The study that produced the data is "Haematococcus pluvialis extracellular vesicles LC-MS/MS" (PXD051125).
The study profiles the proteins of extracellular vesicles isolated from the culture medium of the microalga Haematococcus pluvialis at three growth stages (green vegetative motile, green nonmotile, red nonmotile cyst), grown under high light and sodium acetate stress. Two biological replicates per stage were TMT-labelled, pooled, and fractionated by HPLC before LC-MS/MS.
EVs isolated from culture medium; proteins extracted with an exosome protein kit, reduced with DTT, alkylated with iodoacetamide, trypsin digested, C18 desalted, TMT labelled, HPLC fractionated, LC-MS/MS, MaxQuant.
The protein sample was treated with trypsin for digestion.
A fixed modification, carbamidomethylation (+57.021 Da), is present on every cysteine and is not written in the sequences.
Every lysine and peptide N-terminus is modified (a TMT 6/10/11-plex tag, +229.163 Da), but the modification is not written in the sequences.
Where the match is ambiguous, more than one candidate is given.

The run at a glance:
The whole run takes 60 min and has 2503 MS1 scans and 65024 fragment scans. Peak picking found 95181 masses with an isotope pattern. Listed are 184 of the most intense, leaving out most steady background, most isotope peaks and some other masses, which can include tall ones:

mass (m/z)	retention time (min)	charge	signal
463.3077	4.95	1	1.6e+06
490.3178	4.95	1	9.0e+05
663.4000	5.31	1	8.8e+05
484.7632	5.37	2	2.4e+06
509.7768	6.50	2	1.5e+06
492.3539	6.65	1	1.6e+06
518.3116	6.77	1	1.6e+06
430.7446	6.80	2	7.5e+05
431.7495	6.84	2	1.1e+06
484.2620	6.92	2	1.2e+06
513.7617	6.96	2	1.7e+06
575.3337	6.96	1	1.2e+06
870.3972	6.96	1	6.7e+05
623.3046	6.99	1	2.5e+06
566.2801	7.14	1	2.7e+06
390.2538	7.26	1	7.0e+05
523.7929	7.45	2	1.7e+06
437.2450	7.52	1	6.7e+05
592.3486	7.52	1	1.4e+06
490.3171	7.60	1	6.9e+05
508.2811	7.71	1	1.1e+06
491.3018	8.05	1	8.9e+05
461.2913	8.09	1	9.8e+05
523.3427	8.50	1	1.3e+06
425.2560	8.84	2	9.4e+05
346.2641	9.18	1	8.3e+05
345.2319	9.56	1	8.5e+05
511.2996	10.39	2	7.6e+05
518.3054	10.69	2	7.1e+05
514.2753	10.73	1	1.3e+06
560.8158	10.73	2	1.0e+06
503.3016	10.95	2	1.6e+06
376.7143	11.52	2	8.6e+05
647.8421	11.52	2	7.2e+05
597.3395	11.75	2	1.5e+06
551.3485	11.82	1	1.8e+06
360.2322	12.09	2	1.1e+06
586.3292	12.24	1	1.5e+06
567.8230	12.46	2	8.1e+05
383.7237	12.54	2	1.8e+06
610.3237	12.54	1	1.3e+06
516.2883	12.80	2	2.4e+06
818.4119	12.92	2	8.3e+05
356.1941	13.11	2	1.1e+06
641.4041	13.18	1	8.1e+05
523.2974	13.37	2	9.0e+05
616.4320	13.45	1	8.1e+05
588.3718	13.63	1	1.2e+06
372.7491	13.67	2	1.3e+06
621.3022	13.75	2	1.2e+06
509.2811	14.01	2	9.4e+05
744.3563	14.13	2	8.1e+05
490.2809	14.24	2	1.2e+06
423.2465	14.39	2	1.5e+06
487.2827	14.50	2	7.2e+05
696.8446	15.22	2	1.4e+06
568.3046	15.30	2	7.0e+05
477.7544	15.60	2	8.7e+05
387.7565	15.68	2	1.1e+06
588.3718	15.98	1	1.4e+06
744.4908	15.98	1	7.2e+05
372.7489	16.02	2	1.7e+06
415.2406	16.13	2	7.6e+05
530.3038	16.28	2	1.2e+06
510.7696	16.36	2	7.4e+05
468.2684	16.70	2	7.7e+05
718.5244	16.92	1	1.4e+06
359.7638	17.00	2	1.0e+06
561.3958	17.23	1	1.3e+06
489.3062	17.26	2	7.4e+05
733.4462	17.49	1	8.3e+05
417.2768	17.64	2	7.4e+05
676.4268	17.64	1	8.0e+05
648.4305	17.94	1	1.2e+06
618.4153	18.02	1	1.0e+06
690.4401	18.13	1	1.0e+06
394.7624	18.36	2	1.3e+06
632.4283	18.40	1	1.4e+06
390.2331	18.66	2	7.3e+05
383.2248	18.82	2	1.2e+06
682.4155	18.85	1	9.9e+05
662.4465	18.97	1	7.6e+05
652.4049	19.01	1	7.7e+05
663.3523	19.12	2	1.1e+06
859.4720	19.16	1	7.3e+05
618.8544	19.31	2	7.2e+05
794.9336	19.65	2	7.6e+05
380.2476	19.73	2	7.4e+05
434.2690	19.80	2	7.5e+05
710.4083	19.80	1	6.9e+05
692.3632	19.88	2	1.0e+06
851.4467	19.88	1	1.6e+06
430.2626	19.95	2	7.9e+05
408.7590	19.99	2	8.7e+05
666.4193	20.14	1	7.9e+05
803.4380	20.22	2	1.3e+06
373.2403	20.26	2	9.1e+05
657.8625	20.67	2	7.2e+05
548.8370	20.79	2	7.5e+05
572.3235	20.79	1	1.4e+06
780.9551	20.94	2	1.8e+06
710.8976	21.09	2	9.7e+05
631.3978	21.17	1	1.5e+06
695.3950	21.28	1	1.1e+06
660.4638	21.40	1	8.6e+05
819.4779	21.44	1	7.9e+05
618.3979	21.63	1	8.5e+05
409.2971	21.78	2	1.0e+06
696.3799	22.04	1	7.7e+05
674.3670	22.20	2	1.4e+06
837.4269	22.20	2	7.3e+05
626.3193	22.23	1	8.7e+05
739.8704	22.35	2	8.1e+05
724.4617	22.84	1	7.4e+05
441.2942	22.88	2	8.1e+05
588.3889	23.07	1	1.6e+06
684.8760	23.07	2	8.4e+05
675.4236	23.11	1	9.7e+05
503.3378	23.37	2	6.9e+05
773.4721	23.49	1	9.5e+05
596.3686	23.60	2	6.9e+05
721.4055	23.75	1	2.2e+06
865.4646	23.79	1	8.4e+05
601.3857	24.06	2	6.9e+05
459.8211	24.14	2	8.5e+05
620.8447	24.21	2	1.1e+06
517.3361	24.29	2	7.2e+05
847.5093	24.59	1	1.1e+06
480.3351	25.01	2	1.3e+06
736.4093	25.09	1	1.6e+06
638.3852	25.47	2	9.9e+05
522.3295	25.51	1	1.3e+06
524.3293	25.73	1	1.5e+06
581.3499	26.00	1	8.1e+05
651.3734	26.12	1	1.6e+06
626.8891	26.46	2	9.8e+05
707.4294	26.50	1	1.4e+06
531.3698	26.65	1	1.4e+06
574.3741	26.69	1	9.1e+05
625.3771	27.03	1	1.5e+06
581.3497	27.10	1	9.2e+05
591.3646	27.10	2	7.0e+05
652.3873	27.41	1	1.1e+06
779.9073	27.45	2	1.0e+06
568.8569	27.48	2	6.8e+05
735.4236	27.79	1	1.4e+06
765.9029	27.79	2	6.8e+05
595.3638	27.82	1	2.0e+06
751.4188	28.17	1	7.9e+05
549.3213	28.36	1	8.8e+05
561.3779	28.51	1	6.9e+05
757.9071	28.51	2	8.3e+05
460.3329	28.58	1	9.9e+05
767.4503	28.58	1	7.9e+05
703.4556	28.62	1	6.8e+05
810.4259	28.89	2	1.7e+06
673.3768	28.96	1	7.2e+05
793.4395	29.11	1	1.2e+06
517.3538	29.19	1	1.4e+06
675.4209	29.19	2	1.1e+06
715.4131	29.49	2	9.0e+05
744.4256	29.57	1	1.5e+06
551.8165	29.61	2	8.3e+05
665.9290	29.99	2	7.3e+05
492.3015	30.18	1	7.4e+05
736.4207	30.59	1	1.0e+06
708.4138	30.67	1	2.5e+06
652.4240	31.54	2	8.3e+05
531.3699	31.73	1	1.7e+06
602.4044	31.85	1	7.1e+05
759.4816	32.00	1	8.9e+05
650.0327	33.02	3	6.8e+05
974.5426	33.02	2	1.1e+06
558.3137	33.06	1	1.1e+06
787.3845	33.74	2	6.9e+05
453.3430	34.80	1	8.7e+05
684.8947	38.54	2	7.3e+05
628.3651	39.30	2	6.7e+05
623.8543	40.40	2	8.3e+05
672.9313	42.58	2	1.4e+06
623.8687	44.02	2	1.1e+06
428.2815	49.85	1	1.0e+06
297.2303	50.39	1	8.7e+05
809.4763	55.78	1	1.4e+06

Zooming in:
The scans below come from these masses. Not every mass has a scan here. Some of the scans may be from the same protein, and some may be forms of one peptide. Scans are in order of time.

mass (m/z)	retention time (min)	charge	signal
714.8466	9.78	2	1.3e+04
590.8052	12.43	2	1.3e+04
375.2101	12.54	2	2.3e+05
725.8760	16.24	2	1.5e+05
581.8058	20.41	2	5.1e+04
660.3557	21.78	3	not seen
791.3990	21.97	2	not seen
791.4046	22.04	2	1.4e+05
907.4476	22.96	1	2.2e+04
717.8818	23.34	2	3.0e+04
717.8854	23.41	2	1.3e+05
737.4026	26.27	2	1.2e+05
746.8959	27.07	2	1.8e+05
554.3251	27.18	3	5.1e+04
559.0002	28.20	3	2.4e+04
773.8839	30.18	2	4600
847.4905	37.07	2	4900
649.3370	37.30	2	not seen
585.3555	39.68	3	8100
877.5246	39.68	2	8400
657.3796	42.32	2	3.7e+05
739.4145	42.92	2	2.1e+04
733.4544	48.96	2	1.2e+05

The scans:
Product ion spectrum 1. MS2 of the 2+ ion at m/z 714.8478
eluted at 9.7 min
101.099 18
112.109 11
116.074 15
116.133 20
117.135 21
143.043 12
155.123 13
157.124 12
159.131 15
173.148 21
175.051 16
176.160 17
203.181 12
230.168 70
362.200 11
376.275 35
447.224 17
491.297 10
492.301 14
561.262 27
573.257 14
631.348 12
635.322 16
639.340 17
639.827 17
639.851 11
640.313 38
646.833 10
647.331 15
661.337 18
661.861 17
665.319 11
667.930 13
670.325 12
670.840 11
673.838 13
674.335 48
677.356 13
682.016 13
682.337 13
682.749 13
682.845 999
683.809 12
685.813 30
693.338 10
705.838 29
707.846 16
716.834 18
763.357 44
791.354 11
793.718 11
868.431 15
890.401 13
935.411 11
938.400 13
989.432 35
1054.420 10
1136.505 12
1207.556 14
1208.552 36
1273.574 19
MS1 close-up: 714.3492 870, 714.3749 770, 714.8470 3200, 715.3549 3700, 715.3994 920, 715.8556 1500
Candidate sequences:
* CGNTEM[Oxidation]DK, probability 60%
From: Proline--tRNA ligase (HaLaN_10910, A0A699Z7G8, Haematococcus lacustris), if the peptide is right
Fragment ions: 230.168 tag ion, 362.200 a1+, 376.275 y1+, 447.224 b2+, 491.297 y2+, 561.262 b3+, 682.845 prec-CH4SO++, 705.838 prec-H2O++, 763.357 a5+, 791.354 b5+, 868.431 y5+, 938.400 b6+

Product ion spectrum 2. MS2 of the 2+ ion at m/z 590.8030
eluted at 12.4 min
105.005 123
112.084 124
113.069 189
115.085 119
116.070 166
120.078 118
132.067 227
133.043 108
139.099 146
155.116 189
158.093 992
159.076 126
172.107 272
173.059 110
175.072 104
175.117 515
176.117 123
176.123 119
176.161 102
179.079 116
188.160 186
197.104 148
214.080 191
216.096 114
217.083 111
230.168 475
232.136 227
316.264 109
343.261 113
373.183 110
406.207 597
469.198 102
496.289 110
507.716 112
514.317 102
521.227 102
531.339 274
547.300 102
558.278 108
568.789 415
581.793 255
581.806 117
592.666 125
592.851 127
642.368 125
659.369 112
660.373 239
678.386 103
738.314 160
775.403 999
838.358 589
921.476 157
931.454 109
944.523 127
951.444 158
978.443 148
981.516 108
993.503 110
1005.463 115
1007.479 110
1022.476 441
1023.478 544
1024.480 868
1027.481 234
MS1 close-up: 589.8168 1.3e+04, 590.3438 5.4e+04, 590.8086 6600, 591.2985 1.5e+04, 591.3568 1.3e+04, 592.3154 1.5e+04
Candidate sequences:
* LTSEDSSGR, probability 98%
From: Uncharacterized protein (HaLaN_16326, A0A699ZCB3, Haematococcus lacustris)
Fragment ions: 158.093 y1-NH3+, 175.117 y1+, 230.168 tag ion, 232.136 y2+, 343.261 b1+, 406.207 y4+, 521.227 y5+, 531.339 b3+, 581.793 prec-H2O++, 642.368 b4-H2O+, 660.373 b4+, 775.403 b5+, 838.358 y8+, 931.454 b7-H2O+

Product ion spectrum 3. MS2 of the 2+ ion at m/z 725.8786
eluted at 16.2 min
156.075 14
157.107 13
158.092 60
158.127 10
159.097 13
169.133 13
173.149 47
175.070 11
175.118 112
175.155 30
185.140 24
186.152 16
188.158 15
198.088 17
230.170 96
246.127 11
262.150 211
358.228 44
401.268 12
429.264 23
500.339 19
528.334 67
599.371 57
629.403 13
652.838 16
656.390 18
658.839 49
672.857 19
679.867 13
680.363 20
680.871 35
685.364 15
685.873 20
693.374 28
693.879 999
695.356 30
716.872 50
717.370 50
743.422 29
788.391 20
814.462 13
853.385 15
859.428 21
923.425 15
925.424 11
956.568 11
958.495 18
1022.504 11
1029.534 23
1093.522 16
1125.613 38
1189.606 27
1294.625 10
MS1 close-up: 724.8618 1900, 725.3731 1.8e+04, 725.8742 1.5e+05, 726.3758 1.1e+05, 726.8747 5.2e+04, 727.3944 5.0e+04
Candidate sequences:
* QAVAGSAM[Oxidation]LDSR, probability 99%
From: DUF3707 domain-containing protein (HaLaN_20940, A0A699ZME4, Haematococcus lacustris)
Fragment ions: 157.107 y1-H2O+, 158.092 y1-NH3+, 159.097 y1-NH3+ isotope, 175.118 y1+, 230.170 tag ion, 262.150 y2+, 358.228 b1+, 401.268 a2+, 429.264 b2+, 500.339 a3+, 528.334 b3+, 599.371 b4+, 656.390 b5+, 693.879 prec-CH4SO++, 716.872 prec-H2O++, 717.370 prec-NH3++, 743.422 b6+, 788.391 y8-CH4SO+, 814.462 b7+, 859.428 y9-CH4SO+, 923.425 y9+, 958.495 y10-CH4SO+, 1029.534 y11-CH4SO+, 1093.522 y11+, 1125.613 b10-CH4SO+, 1189.606 b10+

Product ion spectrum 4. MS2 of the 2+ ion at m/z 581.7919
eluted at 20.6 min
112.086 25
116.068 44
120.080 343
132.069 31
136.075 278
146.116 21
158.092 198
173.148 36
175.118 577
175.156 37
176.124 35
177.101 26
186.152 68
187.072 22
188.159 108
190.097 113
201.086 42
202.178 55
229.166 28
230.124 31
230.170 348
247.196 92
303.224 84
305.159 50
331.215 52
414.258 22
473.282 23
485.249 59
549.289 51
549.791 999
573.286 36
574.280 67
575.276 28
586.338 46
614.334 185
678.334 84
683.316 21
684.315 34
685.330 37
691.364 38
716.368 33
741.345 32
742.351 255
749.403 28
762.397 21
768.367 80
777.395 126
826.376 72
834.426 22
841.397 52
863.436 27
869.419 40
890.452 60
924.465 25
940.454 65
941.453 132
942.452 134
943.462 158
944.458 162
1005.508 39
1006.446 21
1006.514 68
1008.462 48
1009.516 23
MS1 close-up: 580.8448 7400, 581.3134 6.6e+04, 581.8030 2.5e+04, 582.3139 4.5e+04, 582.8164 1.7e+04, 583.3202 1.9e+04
Candidate sequences:
* TM[Oxidation]AEYFR, probability 99%
From: ATP synthase subunit beta, chloroplastic (atpB, A0A0S2IDH6, Haematococcus lacustris)
Fragment ions: 112.086 imm R-NH3, 120.080 imm F, 136.075 imm Y, 158.092 y1-NH3+, 175.118 y1+, 230.170 tag ion, 303.224 a1+, 305.159 y2-NH3+, 331.215 b1+, 485.249 y3+, 549.289 b3+, 549.791 prec-CH4SO++, 573.286 prec-NH3++, 614.334 b4-CH4SO+, 678.334 b4+, 685.330 y5+, 768.367 y6-CH4SO+, 777.395 b5-CH4SO+, 841.397 b5+, 924.465 b6-CH4SO+

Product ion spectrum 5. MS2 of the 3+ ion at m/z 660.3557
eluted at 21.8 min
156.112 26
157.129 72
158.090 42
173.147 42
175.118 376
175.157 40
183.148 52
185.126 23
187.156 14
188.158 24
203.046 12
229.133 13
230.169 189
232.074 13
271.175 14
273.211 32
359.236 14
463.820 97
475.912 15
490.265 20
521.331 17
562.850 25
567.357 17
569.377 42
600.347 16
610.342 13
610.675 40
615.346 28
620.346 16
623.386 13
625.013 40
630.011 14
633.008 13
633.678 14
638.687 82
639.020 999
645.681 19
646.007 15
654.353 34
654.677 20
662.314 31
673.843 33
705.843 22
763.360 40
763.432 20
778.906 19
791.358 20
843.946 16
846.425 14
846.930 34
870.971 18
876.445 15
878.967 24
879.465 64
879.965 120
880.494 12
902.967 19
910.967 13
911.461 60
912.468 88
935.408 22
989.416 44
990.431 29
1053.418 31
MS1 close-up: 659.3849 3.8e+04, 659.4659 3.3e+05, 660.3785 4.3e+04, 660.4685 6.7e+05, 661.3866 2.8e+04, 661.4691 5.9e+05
Candidate sequences:
* CGNTEM[Oxidation]DKPIAIR, probability 99%
From: Proline--tRNA ligase (HaLaN_10910, A0A699Z7G8, Haematococcus lacustris)
Fragment ions: 158.090 y1-NH3+, 175.118 y1+, 230.169 tag ion, 271.175 y2-NH3+, 359.236 y3+, 463.820 y6++, 521.331 y7++, 569.377 y5+, 639.020 prec-CH4SO+++, 654.353 prec-H2O+++, 654.677 prec-NH3+++, 662.314 b4+, 705.843 b8++, 763.360 a5+, 791.358 b5+, 846.425 b11++, 902.967 b12++, 989.416 b7-CH4SO+, 1053.418 b7+

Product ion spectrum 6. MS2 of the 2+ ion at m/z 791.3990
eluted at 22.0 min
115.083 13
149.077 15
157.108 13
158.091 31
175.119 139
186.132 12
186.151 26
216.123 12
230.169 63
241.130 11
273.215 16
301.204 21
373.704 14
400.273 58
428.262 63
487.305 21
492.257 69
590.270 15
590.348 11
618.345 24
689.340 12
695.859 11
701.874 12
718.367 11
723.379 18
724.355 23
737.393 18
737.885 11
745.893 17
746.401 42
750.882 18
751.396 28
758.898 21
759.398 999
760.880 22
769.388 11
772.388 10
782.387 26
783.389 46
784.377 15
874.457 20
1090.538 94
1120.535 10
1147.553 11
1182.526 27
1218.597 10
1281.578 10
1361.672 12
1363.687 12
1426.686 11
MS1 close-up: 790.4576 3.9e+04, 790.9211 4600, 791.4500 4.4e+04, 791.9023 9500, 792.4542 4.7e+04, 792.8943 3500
Candidate sequences:
* AVSMQQTDGLM[Oxidation]R, probability 99%
From: ATP synthase subunit beta, chloroplastic (atpB, A0A0S2IDH6, Haematococcus lacustris)
Fragment ions: 157.108 y1-H2O+, 158.091 y1-NH3+, 175.119 y1+, 230.169 tag ion, 273.215 a1+, 301.204 b1+, 400.273 b2+, 428.262 y4-CH4SO+, 487.305 b3+, 492.257 y4+, 590.348 a4+, 618.345 b4+, 746.401 b5+, 759.398 prec-CH4SO++, 772.388 y7-CH4SO+, 782.387 prec-H2O++, 874.457 b6+, 1090.538 b8+, 1147.553 b9+, 1182.526 y10+, 1281.578 y11+

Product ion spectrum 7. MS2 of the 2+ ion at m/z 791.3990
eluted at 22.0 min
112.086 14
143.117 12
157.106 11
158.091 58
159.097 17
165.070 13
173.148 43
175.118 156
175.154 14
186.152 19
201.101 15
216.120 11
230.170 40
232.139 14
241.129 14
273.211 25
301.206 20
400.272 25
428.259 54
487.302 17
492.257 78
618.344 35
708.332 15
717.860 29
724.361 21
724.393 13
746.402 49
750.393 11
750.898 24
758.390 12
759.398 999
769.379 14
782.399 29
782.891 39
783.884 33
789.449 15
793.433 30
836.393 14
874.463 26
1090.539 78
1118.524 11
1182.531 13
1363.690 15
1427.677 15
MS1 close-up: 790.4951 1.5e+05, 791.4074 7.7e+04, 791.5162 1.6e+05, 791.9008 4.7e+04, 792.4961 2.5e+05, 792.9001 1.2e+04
The same precursor as scan 6 and at about the same time. Recurring here: that scan's b3+, b4+, b5+, b6+, b8+, y1+, y4+ and y10+.
Candidate sequences:
* AVSMQQTDGLM[Oxidation]R, probability 99%
From: ATP synthase subunit beta, chloroplastic (atpB, A0A0S2IDH6, Haematococcus lacustris)
Fragment ions: 112.086 imm R-NH3, 157.106 y1-H2O+, 158.091 y1-NH3+, 175.118 y1+, 230.170 tag ion, 273.211 a1+, 301.206 b1+, 400.272 b2+, 428.259 y4-CH4SO+, 487.302 b3+, 492.257 y4+, 618.344 b4+, 708.332 y6+, 746.402 b5+, 759.398 prec-CH4SO++, 782.399 prec-H2O++, 782.891 prec-NH3++, 836.393 y7+, 874.463 b6+, 1090.539 b8+, 1118.524 y10-CH4SO+, 1182.531 y10+

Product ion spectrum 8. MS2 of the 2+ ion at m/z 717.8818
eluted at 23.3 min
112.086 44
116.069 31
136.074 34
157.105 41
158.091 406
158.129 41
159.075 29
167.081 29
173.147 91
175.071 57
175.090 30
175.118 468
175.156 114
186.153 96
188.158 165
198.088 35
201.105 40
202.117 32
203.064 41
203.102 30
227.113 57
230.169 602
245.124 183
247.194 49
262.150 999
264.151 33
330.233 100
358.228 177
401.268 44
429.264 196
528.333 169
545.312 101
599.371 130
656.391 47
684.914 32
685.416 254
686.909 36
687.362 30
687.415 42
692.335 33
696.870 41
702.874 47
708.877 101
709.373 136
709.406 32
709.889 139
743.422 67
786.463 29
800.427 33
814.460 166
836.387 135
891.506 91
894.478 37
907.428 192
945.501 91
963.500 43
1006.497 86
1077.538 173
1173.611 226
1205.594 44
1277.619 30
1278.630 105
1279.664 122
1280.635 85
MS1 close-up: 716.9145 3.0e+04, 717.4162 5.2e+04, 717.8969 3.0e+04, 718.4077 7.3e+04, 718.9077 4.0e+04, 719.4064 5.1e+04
Compared with scan 3, the neutral mass is about 15.99 Da lighter. Recurring here: that scan's b2+, b3+, b4+, b5+, b6+, b7+, y1+ and y2+. Shifted by that mass: scan 3's b10+ to 1173.611, y9+ to 907.428, y11+ to 1077.538.
Candidate sequences:
* QAVAGSAMLDSR, probability 99%
From: DUF3707 domain-containing protein (HaLaN_20940, A0A699ZME4, Haematococcus lacustris)
Fragment ions: 112.086 imm R-NH3, 158.091 y1-NH3+, 159.075 SA internal, 175.071 DS-CO internal, 175.118 y1+, 203.064 DS internal, 230.169 tag ion, 245.124 y2-NH3+, 262.150 y2+, 330.233 a1+, 358.228 b1+, 401.268 a2+, 429.264 b2+, 528.333 b3+, 599.371 b4+, 656.391 b5+, 692.335 y6+, 708.877 prec-H2O++, 709.373 prec-NH3++, 743.422 b6+, 786.463 a7+, 814.460 b7+, 836.387 y8+, 907.428 y9+, 945.501 b8+, 1006.497 y10+, 1077.538 y11+, 1173.611 b10+

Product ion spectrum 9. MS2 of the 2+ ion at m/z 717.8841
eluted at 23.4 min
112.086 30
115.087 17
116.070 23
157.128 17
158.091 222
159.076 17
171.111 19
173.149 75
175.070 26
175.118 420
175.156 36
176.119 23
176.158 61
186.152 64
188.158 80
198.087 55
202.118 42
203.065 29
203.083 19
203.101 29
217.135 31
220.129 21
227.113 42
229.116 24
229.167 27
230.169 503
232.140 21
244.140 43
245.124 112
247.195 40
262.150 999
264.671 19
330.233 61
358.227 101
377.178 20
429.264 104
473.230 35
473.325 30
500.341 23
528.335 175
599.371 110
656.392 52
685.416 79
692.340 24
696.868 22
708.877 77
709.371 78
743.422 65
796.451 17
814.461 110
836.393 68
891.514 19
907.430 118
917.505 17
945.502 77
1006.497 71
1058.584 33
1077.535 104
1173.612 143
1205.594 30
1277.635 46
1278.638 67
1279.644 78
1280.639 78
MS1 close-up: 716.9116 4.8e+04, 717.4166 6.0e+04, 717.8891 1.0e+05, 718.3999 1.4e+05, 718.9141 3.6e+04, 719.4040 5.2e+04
Same precursor as scan 8 and at about the same time. The peaks in common include that scan's b10+, y1+, y2+, y6+, y8+, y9+, y10+ and y11+.
Candidate sequences:
* QAVAGSAMLDSR, probability 99%
From: DUF3707 domain-containing protein (HaLaN_20940, A0A699ZME4, Haematococcus lacustris)
Fragment ions: 112.086 imm R-NH3, 158.091 y1-NH3+, 159.076 SA internal, 175.070 DS-CO internal, 175.118 y1+, 203.065 DS internal, 203.083 AM internal, 229.116 LD internal, 230.169 tag ion, 244.140 y2-H2O+, 245.124 y2-NH3+, 262.150 y2+, 330.233 a1+, 358.227 b1+, 377.178 y3+, 429.264 b2+, 473.230 y4-NH3+, 500.341 a3+, 528.335 b3+, 599.371 b4+, 656.392 b5+, 692.340 y6+, 708.877 prec-H2O++, 709.371 prec-NH3++, 743.422 b6+, 796.451 b7-H2O+, 814.461 b7+, 836.393 y8+, 907.430 y9+, 917.505 a8+, 945.502 b8+, 1006.497 y10+, 1058.584 b9+, 1077.535 y11+, 1173.612 b10+

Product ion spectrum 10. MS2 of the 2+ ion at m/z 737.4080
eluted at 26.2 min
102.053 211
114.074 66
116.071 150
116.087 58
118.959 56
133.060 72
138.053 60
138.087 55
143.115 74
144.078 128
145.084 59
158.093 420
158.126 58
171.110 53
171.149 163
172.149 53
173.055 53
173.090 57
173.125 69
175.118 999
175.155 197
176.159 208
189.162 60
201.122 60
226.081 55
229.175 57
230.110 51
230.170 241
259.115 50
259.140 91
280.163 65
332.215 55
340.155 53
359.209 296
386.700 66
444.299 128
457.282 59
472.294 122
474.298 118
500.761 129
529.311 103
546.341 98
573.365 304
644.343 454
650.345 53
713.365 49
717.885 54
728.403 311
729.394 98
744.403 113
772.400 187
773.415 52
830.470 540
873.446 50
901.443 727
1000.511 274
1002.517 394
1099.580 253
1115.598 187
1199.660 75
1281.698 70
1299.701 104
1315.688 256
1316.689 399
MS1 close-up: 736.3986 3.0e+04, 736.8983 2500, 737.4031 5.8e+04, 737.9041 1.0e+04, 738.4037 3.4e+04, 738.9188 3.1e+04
Candidate sequences:
* ELGDQEVVVTR, probability 99%
From: Uncharacterized protein (HaLaN_21286, A0A699ZLW0, Haematococcus lacustris)
Fragment ions: 158.093 y1-NH3+, 173.055 GD internal, 175.118 y1+, 201.122 VT internal, 230.170 tag ion, 259.140 y2-NH3+, 359.209 b1+, 444.299 a2+, 472.294 b2+, 474.298 y4+, 529.311 b3+, 573.365 y5+, 644.343 b4+, 728.403 prec-H2O++, 744.403 a5+, 772.400 b5+, 830.470 y7+, 873.446 a6+, 901.443 b6+, 1000.511 b7+, 1002.517 y9+, 1099.580 b8+, 1115.598 y10+, 1299.701 b10+

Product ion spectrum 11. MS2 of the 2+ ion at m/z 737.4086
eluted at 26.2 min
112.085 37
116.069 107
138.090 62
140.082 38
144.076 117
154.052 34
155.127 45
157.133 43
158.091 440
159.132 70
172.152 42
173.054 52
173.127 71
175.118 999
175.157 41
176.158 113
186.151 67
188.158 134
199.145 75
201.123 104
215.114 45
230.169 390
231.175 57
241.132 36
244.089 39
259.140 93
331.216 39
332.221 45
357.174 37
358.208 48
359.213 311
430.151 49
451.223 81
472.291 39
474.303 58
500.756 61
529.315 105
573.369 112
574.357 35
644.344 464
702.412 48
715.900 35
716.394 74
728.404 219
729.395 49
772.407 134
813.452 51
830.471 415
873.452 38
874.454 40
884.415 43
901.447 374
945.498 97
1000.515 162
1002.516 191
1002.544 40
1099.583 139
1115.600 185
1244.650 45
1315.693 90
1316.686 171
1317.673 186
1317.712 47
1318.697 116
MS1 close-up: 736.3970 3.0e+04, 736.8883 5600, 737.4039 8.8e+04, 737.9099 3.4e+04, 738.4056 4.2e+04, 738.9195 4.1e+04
The same precursor as scan 10 and at about the same time. Recurring here: scan 10's b7+, b8+, y1+, y4+, y5+, y7+, y9+ and y10+.
Candidate sequences:
* ELGDQEVVVTR, probability 99%
From: Uncharacterized protein (HaLaN_21286, A0A699ZLW0, Haematococcus lacustris)
Fragment ions: 158.091 y1-NH3+, 173.054 GD internal, 173.127 VT-CO internal, 175.118 y1+, 199.145 VV internal, 201.123 VT internal, 230.169 tag ion, 259.140 y2-NH3+, 331.216 a1+, 357.174 QEV internal, 358.208 y3-NH3+, 359.213 b1+, 472.291 b2+, 474.303 y4+, 529.315 b3+, 573.369 y5+, 644.344 b4+, 702.412 y6+, 728.404 prec-H2O++, 772.407 b5+, 813.452 y7-NH3+, 830.471 y7+, 873.452 a6+, 874.454 a6+ isotope, 884.415 b6-NH3+, 901.447 b6+, 945.498 y8+, 1000.515 b7+, 1002.516 y9+, 1099.583 b8+, 1115.600 y10+

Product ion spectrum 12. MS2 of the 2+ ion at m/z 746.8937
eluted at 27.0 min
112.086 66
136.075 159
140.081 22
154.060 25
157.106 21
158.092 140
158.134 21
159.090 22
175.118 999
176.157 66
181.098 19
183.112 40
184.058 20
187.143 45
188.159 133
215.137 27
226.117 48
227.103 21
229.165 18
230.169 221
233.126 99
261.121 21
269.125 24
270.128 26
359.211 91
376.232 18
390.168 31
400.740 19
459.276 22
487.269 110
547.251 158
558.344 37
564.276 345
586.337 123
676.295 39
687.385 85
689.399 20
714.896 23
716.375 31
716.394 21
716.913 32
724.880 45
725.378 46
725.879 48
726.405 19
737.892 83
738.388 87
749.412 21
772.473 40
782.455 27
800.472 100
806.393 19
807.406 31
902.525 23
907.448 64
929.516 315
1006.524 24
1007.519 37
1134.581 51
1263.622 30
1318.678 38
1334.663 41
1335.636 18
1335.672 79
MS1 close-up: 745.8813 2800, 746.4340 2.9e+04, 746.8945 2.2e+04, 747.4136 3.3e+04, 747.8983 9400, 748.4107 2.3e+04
Candidate sequences:
* EQVTLEPYER, probability 99%
From: rRNA 2'-O-methyltransferase fibrillarin (HaLaN_04892, A0A699Z2U3, Haematococcus lacustris)
Fragment ions: 112.086 imm R-NH3, 136.075 imm Y, 157.106 y1-H2O+, 158.092 y1-NH3+, 175.118 y1+, 187.143 TL-CO internal, 215.137 TL internal, 227.103 EP internal, 230.169 tag ion, 233.126 PY-CO internal, 261.121 PY internal, 359.211 b1+, 459.276 a2+, 487.269 b2+, 547.251 y4-NH3+, 558.344 a3+, 564.276 y4+, 586.337 b3+, 676.295 y5-NH3+, 687.385 b4+, 737.892 prec-H2O++, 738.388 prec-NH3++, 772.473 a5+, 782.455 b5-H2O+, 800.472 b5+, 806.393 y6+, 907.448 y7+, 929.516 b6+, 1006.524 y8+, 1134.581 y9+, 1318.678 b9+

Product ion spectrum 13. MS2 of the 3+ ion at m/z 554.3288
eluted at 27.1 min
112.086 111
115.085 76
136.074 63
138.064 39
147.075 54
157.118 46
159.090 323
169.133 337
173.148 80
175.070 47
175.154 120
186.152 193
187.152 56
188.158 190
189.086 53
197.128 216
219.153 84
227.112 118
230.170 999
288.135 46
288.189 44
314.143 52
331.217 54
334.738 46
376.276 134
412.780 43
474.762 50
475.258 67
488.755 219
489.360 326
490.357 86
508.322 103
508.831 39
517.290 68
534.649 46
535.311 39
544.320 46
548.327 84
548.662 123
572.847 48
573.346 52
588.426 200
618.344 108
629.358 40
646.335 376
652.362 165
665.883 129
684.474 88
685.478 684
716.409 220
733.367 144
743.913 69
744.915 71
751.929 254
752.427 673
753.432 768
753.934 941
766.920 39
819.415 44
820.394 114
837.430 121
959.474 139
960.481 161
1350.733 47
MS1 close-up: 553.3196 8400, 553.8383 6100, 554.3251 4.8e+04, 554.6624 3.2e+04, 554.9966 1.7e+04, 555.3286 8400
Candidate sequences:
* TWESSRPVLK, probability 99%
From: DUF3707 domain-containing protein (HaLaN_20940, A0A699ZME4, Haematococcus lacustris)
Fragment ions: 112.086 imm R-NH3, 159.090 imm W, 230.170 tag ion, 331.217 b1+, 376.276 y1+, 412.780 y5-NH3++, 488.755 b6++, 489.360 y2+, 508.322 y7++, 517.290 b2+, 548.327 prec-H2O+++, 548.662 prec-NH3+++, 572.847 y8++, 573.346 y8++ isotope, 588.426 y3+, 618.344 a3+, 646.335 b3+, 665.883 y9++, 685.478 y4+, 733.367 b4+, 820.394 b5+, 959.474 b6-NH3+, 960.481 b6-NH3+ isotope

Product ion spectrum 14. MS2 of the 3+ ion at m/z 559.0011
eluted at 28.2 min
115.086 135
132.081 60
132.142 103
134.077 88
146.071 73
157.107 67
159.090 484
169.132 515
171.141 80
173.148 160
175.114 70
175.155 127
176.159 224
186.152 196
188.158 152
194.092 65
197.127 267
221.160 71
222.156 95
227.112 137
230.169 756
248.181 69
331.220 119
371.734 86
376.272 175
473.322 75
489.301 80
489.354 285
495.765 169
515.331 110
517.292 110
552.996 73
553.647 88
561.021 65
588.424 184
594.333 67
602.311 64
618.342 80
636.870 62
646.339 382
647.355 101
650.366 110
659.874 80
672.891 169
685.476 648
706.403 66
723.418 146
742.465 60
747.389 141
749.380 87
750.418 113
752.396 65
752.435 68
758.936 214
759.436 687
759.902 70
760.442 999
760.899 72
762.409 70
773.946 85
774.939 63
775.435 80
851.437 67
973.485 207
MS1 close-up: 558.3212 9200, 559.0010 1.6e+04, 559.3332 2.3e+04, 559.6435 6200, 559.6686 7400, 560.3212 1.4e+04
Candidate sequences:
* TWESTRPVLK, probability 70%
* TWETSRPVLK, probability 20%
The evidence is split between these peptides.
Fragment ions for the first candidate: 159.090 imm W, 230.169 tag ion, 331.220 b1+, 376.272 y1+, 489.301 a2+, 489.354 y2+, 495.765 b6++, 515.331 y7++, 517.292 b2+, 552.996 prec-H2O+++, 588.424 y3+, 618.342 a3+, 646.339 b3+, 650.366 b9++, 672.891 y9++, 685.476 y4+, 973.485 b6-NH3+

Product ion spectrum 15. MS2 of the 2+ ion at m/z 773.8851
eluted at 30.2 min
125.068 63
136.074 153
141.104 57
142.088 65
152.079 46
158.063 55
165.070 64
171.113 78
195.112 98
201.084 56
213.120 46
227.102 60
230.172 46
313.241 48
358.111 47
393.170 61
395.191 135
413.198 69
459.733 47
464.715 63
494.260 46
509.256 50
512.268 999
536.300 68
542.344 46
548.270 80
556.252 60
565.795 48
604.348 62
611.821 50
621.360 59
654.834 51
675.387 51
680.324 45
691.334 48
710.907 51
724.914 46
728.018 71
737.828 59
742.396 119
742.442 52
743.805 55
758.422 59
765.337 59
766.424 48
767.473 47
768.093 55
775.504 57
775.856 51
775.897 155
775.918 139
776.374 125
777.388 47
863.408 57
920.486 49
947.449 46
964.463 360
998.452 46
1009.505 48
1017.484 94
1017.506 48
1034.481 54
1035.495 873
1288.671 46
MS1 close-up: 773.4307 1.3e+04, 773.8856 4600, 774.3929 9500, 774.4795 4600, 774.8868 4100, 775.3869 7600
Candidate sequences:
* ASCIDSTAPPEAV, probability 65%
From: rRNA 2'-O-methyltransferase fibrillarin (HaLaN_04892, A0A699Z2U3, Haematococcus lacustris), if the peptide is right
Fragment ions: 171.113 y2-H2O+, 195.112 PP internal, 201.084 EA internal, 227.102 PE internal, 395.191 APPE internal, 494.260 y5-H2O+, 512.268 y5+, 548.270 b3+, 776.374 b5+, 863.408 b6+, 964.463 b7+, 1017.484 b8-H2O+, 1035.495 b8+

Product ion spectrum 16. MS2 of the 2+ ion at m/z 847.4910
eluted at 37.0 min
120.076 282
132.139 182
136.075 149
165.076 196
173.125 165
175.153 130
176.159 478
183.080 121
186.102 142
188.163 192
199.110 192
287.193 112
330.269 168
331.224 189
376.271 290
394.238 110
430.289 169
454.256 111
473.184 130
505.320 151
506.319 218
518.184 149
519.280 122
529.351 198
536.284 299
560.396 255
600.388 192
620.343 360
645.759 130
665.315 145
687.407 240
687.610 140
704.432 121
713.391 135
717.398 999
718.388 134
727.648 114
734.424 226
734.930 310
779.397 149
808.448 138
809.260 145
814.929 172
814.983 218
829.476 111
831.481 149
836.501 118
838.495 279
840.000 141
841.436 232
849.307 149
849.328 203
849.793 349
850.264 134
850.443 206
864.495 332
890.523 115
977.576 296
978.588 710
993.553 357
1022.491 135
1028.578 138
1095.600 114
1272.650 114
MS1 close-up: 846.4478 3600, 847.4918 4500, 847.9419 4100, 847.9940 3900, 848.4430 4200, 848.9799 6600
Candidate sequences:
* TVVATYLPEDK, probability 98%
From: Splicing factor U2af large subunit (HaLaN_01639, A0A699YLM1, Haematococcus lacustris)
Fragment ions: 136.075 imm Y, 331.224 b1+, 376.271 y1+, 430.289 b2+, 529.351 b3+, 600.388 b4+, 620.343 y3+, 717.398 y4+, 836.501 a6+, 838.495 prec-H2O++, 864.495 b6+, 977.576 b7+, 993.553 y6+

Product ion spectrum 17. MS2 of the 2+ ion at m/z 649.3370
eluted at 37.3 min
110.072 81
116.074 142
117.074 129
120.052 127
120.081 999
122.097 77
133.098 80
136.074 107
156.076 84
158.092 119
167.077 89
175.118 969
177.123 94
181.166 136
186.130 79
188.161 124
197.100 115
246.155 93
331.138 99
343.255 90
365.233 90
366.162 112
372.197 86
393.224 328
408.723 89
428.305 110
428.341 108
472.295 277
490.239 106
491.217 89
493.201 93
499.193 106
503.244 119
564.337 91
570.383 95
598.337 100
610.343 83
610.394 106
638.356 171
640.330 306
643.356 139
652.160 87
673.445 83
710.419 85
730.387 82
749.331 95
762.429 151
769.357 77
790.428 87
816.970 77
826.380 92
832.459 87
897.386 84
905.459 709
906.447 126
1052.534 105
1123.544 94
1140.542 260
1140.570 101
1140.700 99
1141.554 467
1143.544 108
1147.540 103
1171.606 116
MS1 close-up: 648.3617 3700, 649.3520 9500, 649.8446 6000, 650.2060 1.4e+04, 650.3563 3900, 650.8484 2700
Candidate sequences:
* LEGNFDFAR, probability 99%
From: Uncharacterized protein (HaLaN_27218, A0A6A0A8C2, Haematococcus lacustris)
Fragment ions: 120.081 imm F, 158.092 y1-NH3+, 175.118 y1+, 246.155 y2+, 343.255 b1+, 393.224 y3+, 472.295 b2+, 490.239 y4-H2O+, 491.217 y4-NH3+, 640.330 prec-H2O++, 643.356 b4+, 762.429 a5+, 769.357 y6+, 790.428 b5+, 826.380 y7+, 905.459 b6+, 1052.534 b7+, 1123.544 b8+

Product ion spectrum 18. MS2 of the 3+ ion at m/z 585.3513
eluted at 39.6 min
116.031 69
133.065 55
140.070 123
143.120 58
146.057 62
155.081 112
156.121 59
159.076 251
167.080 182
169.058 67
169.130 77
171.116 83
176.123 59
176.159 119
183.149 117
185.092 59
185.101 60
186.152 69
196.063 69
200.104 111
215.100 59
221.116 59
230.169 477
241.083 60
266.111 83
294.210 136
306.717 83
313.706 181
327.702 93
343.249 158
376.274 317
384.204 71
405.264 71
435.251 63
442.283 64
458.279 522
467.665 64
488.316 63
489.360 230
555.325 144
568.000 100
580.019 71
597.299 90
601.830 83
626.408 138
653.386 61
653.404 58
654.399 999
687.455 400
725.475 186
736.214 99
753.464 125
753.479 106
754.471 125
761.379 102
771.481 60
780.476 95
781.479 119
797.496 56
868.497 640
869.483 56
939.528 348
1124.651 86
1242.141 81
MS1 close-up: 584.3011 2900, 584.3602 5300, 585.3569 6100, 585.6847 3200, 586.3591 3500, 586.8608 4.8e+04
Candidate sequences:
* IDPVVDAQTPIK, probability 99%
From: DUF3707 domain-containing protein (HaLaN_20940, A0A699ZME4, Haematococcus lacustris)
Fragment ions: 215.100 VD internal, 230.169 tag ion, 343.249 b1+, 376.274 y1+, 458.279 b2+, 489.360 y2+, 555.325 b3+, 626.408 a4+, 654.399 b4+, 687.455 y4+, 725.475 a5+, 753.464 b5+, 797.496 y5-H2O+, 868.497 b6+, 939.528 b7+

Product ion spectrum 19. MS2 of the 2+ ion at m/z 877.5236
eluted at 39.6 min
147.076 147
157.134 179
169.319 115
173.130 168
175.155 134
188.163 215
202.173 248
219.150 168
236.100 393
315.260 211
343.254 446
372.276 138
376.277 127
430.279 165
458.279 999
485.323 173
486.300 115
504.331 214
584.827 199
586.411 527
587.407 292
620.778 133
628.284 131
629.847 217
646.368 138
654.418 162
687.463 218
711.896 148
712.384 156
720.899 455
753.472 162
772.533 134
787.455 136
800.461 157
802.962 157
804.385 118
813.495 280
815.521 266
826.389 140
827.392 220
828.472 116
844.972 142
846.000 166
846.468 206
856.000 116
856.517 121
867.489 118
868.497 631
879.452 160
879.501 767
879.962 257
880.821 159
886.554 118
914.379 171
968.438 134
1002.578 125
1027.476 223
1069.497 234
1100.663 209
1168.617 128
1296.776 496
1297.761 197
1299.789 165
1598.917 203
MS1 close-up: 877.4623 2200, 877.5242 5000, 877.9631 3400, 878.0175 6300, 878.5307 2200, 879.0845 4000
Same neutral mass as scan 18, in a different charge state and at about the same time. The peaks in common include scan 18's b1+, b2+, b5+, b6+, y1+ and y4+.
Candidate sequences:
* IDPVVDAQTPIK, probability 99%
From: DUF3707 domain-containing protein (HaLaN_20940, A0A699ZME4, Haematococcus lacustris)
Fragment ions: 315.260 a1+, 343.254 b1+, 376.277 y1+, 430.279 a2+, 458.279 b2+, 586.411 y3+, 687.463 y4+, 753.472 b5+, 815.521 y5+, 868.497 b6+, 886.554 y6+, 1100.663 y8+, 1296.776 y10+

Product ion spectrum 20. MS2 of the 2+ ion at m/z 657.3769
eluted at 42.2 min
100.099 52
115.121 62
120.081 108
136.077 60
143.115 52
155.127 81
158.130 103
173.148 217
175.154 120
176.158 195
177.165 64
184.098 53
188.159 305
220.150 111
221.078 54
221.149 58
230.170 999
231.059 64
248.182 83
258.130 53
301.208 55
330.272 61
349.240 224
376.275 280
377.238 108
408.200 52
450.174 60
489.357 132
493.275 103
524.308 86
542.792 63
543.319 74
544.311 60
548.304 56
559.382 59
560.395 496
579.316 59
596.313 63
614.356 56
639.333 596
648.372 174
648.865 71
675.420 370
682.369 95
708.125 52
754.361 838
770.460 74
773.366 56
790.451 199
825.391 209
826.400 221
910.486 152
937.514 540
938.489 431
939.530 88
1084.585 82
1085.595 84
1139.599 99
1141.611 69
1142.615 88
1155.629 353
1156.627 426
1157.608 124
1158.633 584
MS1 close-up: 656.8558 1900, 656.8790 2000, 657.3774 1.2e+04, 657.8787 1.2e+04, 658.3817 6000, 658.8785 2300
Candidate sequences:
* FFDDAIK, probability 99%
From: Proline--tRNA ligase (HaLaN_10910, A0A699Z7G8, Haematococcus lacustris)
Fragment ions: 120.081 imm F, 230.170 tag ion, 231.059 DD internal, 349.240 a1+, 376.275 y1+, 377.238 b1+, 489.357 y2+, 524.308 b2+, 560.395 y3+, 639.333 b3+, 648.372 prec-H2O++, 648.865 prec-NH3++, 675.420 y4+, 754.361 b4+, 790.451 y5+, 825.391 b5+, 826.400 b5+ isotope, 910.486 a6+, 937.514 y6+, 938.489 b6+

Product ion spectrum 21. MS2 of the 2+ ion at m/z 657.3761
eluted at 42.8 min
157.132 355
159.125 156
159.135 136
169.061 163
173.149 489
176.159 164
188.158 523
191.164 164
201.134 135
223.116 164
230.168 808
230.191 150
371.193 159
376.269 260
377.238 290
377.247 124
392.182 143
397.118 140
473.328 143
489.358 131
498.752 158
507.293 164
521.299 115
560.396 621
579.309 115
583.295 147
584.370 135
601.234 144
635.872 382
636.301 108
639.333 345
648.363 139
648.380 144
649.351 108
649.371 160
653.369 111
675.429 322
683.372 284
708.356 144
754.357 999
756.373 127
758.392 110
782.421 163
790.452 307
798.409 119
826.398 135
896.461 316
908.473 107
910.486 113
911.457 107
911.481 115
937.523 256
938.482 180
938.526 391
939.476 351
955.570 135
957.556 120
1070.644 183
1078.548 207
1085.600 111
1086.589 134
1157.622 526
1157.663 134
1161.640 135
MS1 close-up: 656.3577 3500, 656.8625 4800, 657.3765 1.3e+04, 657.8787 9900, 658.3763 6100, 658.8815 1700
The same precursor as scan 20. Recurring here: that scan's b4+, b6+, y1+, y2+, y3+, y4+, y5+ and y6+.
Candidate sequences:
* FFDDAIK, probability 99%
From: Proline--tRNA ligase (HaLaN_10910, A0A699Z7G8, Haematococcus lacustris)
Fragment ions: 230.168 tag ion, 376.269 y1+, 377.238 b1+, 489.358 y2+, 560.396 y3+, 639.333 b3+, 648.380 prec-H2O++, 675.429 y4+, 754.357 b4+, 790.452 y5+, 910.486 a6+, 911.481 a6+ isotope, 937.523 y6+, 938.482 b6+

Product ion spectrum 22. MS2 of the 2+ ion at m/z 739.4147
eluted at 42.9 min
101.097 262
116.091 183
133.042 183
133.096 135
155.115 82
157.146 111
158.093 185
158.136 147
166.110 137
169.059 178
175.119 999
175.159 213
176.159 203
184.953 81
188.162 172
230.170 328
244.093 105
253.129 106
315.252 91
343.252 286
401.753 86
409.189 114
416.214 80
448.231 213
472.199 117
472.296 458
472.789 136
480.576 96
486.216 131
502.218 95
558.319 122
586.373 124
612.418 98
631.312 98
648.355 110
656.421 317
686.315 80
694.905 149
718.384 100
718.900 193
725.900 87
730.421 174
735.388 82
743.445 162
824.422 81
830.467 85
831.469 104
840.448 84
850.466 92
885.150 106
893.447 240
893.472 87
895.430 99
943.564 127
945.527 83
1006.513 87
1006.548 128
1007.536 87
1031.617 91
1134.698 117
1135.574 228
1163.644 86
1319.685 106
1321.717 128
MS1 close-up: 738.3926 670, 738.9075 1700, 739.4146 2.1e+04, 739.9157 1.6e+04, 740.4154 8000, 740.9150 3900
Candidate sequences:
* IELASSISCLR, probability 99%
From: Pherophorin domain-containing protein (HaLaN_23973, A0A6A0A4M2, Haematococcus lacustris)
Fragment ions: 133.042 imm C(cam), 158.093 y1-NH3+, 175.119 y1+, 230.170 tag ion, 343.252 b1+, 448.231 y3+, 472.296 b2+, 631.312 y5-NH3+, 648.355 y5+, 656.421 b4+, 730.421 prec-H2O++, 735.388 y6+, 743.445 b5+, 830.467 b6+, 893.447 y8+, 943.564 b7+, 1006.548 y9+, 1135.574 y10+

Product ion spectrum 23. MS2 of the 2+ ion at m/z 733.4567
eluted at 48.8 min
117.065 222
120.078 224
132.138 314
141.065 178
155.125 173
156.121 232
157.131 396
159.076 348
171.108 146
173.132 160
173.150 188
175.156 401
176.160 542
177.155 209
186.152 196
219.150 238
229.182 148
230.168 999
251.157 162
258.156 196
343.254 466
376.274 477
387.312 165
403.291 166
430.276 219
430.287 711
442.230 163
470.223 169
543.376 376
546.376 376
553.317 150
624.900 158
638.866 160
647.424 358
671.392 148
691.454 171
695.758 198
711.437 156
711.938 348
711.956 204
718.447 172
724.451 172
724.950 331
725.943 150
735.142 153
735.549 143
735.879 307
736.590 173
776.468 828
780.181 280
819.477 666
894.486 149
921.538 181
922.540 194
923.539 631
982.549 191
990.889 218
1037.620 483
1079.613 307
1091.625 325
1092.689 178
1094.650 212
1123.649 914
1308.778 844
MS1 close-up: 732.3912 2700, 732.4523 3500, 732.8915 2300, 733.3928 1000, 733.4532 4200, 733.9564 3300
Candidate sequences:
* LSIFETGIK, probability 99%
From: ATP synthase subunit beta, chloroplastic (atpB, A0A0S2IDH6, Haematococcus lacustris)
Fragment ions: 120.078 imm F, 230.168 tag ion, 343.254 b1+, 376.274 y1+, 430.287 b2+, 543.376 b3+, 546.376 y3+, 553.317 y8-H2O++, 647.424 y4+, 724.451 prec-H2O++, 724.950 prec-NH3++, 776.468 y5+, 819.477 b5+, 923.539 y6+, 1123.649 y8+

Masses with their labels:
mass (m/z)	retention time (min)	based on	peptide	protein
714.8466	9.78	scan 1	CGNTEM[Oxidation]DK (uncertain)	Proline--tRNA ligase (A0A699Z7G8), if the peptide is right
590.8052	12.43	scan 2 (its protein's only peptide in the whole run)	LTSEDSSGR	Uncharacterized protein (A0A699ZCB3) (rests on one peptide)
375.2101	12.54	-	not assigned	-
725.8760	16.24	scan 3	QAVAGSAM[Oxidation]LDSR	DUF3707 domain-containing protein (A0A699ZME4)
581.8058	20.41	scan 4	TM[Oxidation]AEYFR	atpB
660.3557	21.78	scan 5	CGNTEM[Oxidation]DKPIAIR	Proline--tRNA ligase (A0A699Z7G8)
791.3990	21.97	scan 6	AVSMQQTDGLM[Oxidation]R	atpB
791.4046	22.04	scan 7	AVSMQQTDGLM[Oxidation]R	atpB
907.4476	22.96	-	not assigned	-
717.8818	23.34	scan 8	QAVAGSAMLDSR	DUF3707 domain-containing protein (A0A699ZME4)
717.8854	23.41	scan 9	QAVAGSAMLDSR	DUF3707 domain-containing protein (A0A699ZME4)
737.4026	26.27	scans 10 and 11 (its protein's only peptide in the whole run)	ELGDQEVVVTR	Uncharacterized protein (A0A699ZLW0) (rests on one peptide)
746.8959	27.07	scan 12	EQVTLEPYER	rRNA 2'-O-methyltransferase fibrillarin (A0A699Z2U3)
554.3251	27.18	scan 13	TWESSRPVLK	DUF3707 domain-containing protein (A0A699ZME4)
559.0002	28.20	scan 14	TWESTRPVLK (uncertain)	-
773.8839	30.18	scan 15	ASCIDSTAPPEAV (uncertain)	rRNA 2'-O-methyltransferase fibrillarin (A0A699Z2U3), if the peptide is right
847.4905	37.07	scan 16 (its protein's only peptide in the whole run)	TVVATYLPEDK	Splicing factor U2af large subunit (A0A699YLM1) (rests on one peptide)
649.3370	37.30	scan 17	LEGNFDFAR	Uncharacterized protein (A0A6A0A8C2)
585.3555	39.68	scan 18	IDPVVDAQTPIK	DUF3707 domain-containing protein (A0A699ZME4)
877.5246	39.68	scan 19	IDPVVDAQTPIK	DUF3707 domain-containing protein (A0A699ZME4)
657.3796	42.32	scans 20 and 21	FFDDAIK	Proline--tRNA ligase (A0A699Z7G8)
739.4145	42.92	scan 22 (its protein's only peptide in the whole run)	IELASSISCLR	Pherophorin domain-containing protein (A0A6A0A4M2) (rests on one peptide)
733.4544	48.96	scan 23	LSIFETGIK	atpB

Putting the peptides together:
- Scans 3, 8, 9, 13, 18 and 19: 3 peptides of DUF3707 domain-containing protein (HaLaN_20940, A0A699ZME4, Haematococcus lacustris). These scans cover residues 33-44, 61-72 and 77-86 of its 145 residues.
- Scans 4, 6, 7 and 23: 3 peptides of ATP synthase subunit beta, chloroplastic (atpB, A0A0S2IDH6, Haematococcus lacustris). These scans cover residues 66-77, 136-144 and 245-251 of its 481 residues.
- Scans 5, 20 and 21: 2 peptides of Proline--tRNA ligase (HaLaN_10910, A0A699Z7G8, Haematococcus lacustris). These scans cover residues 126-132 and 170-182 of its 496 residues. Scan 1 may belong here too.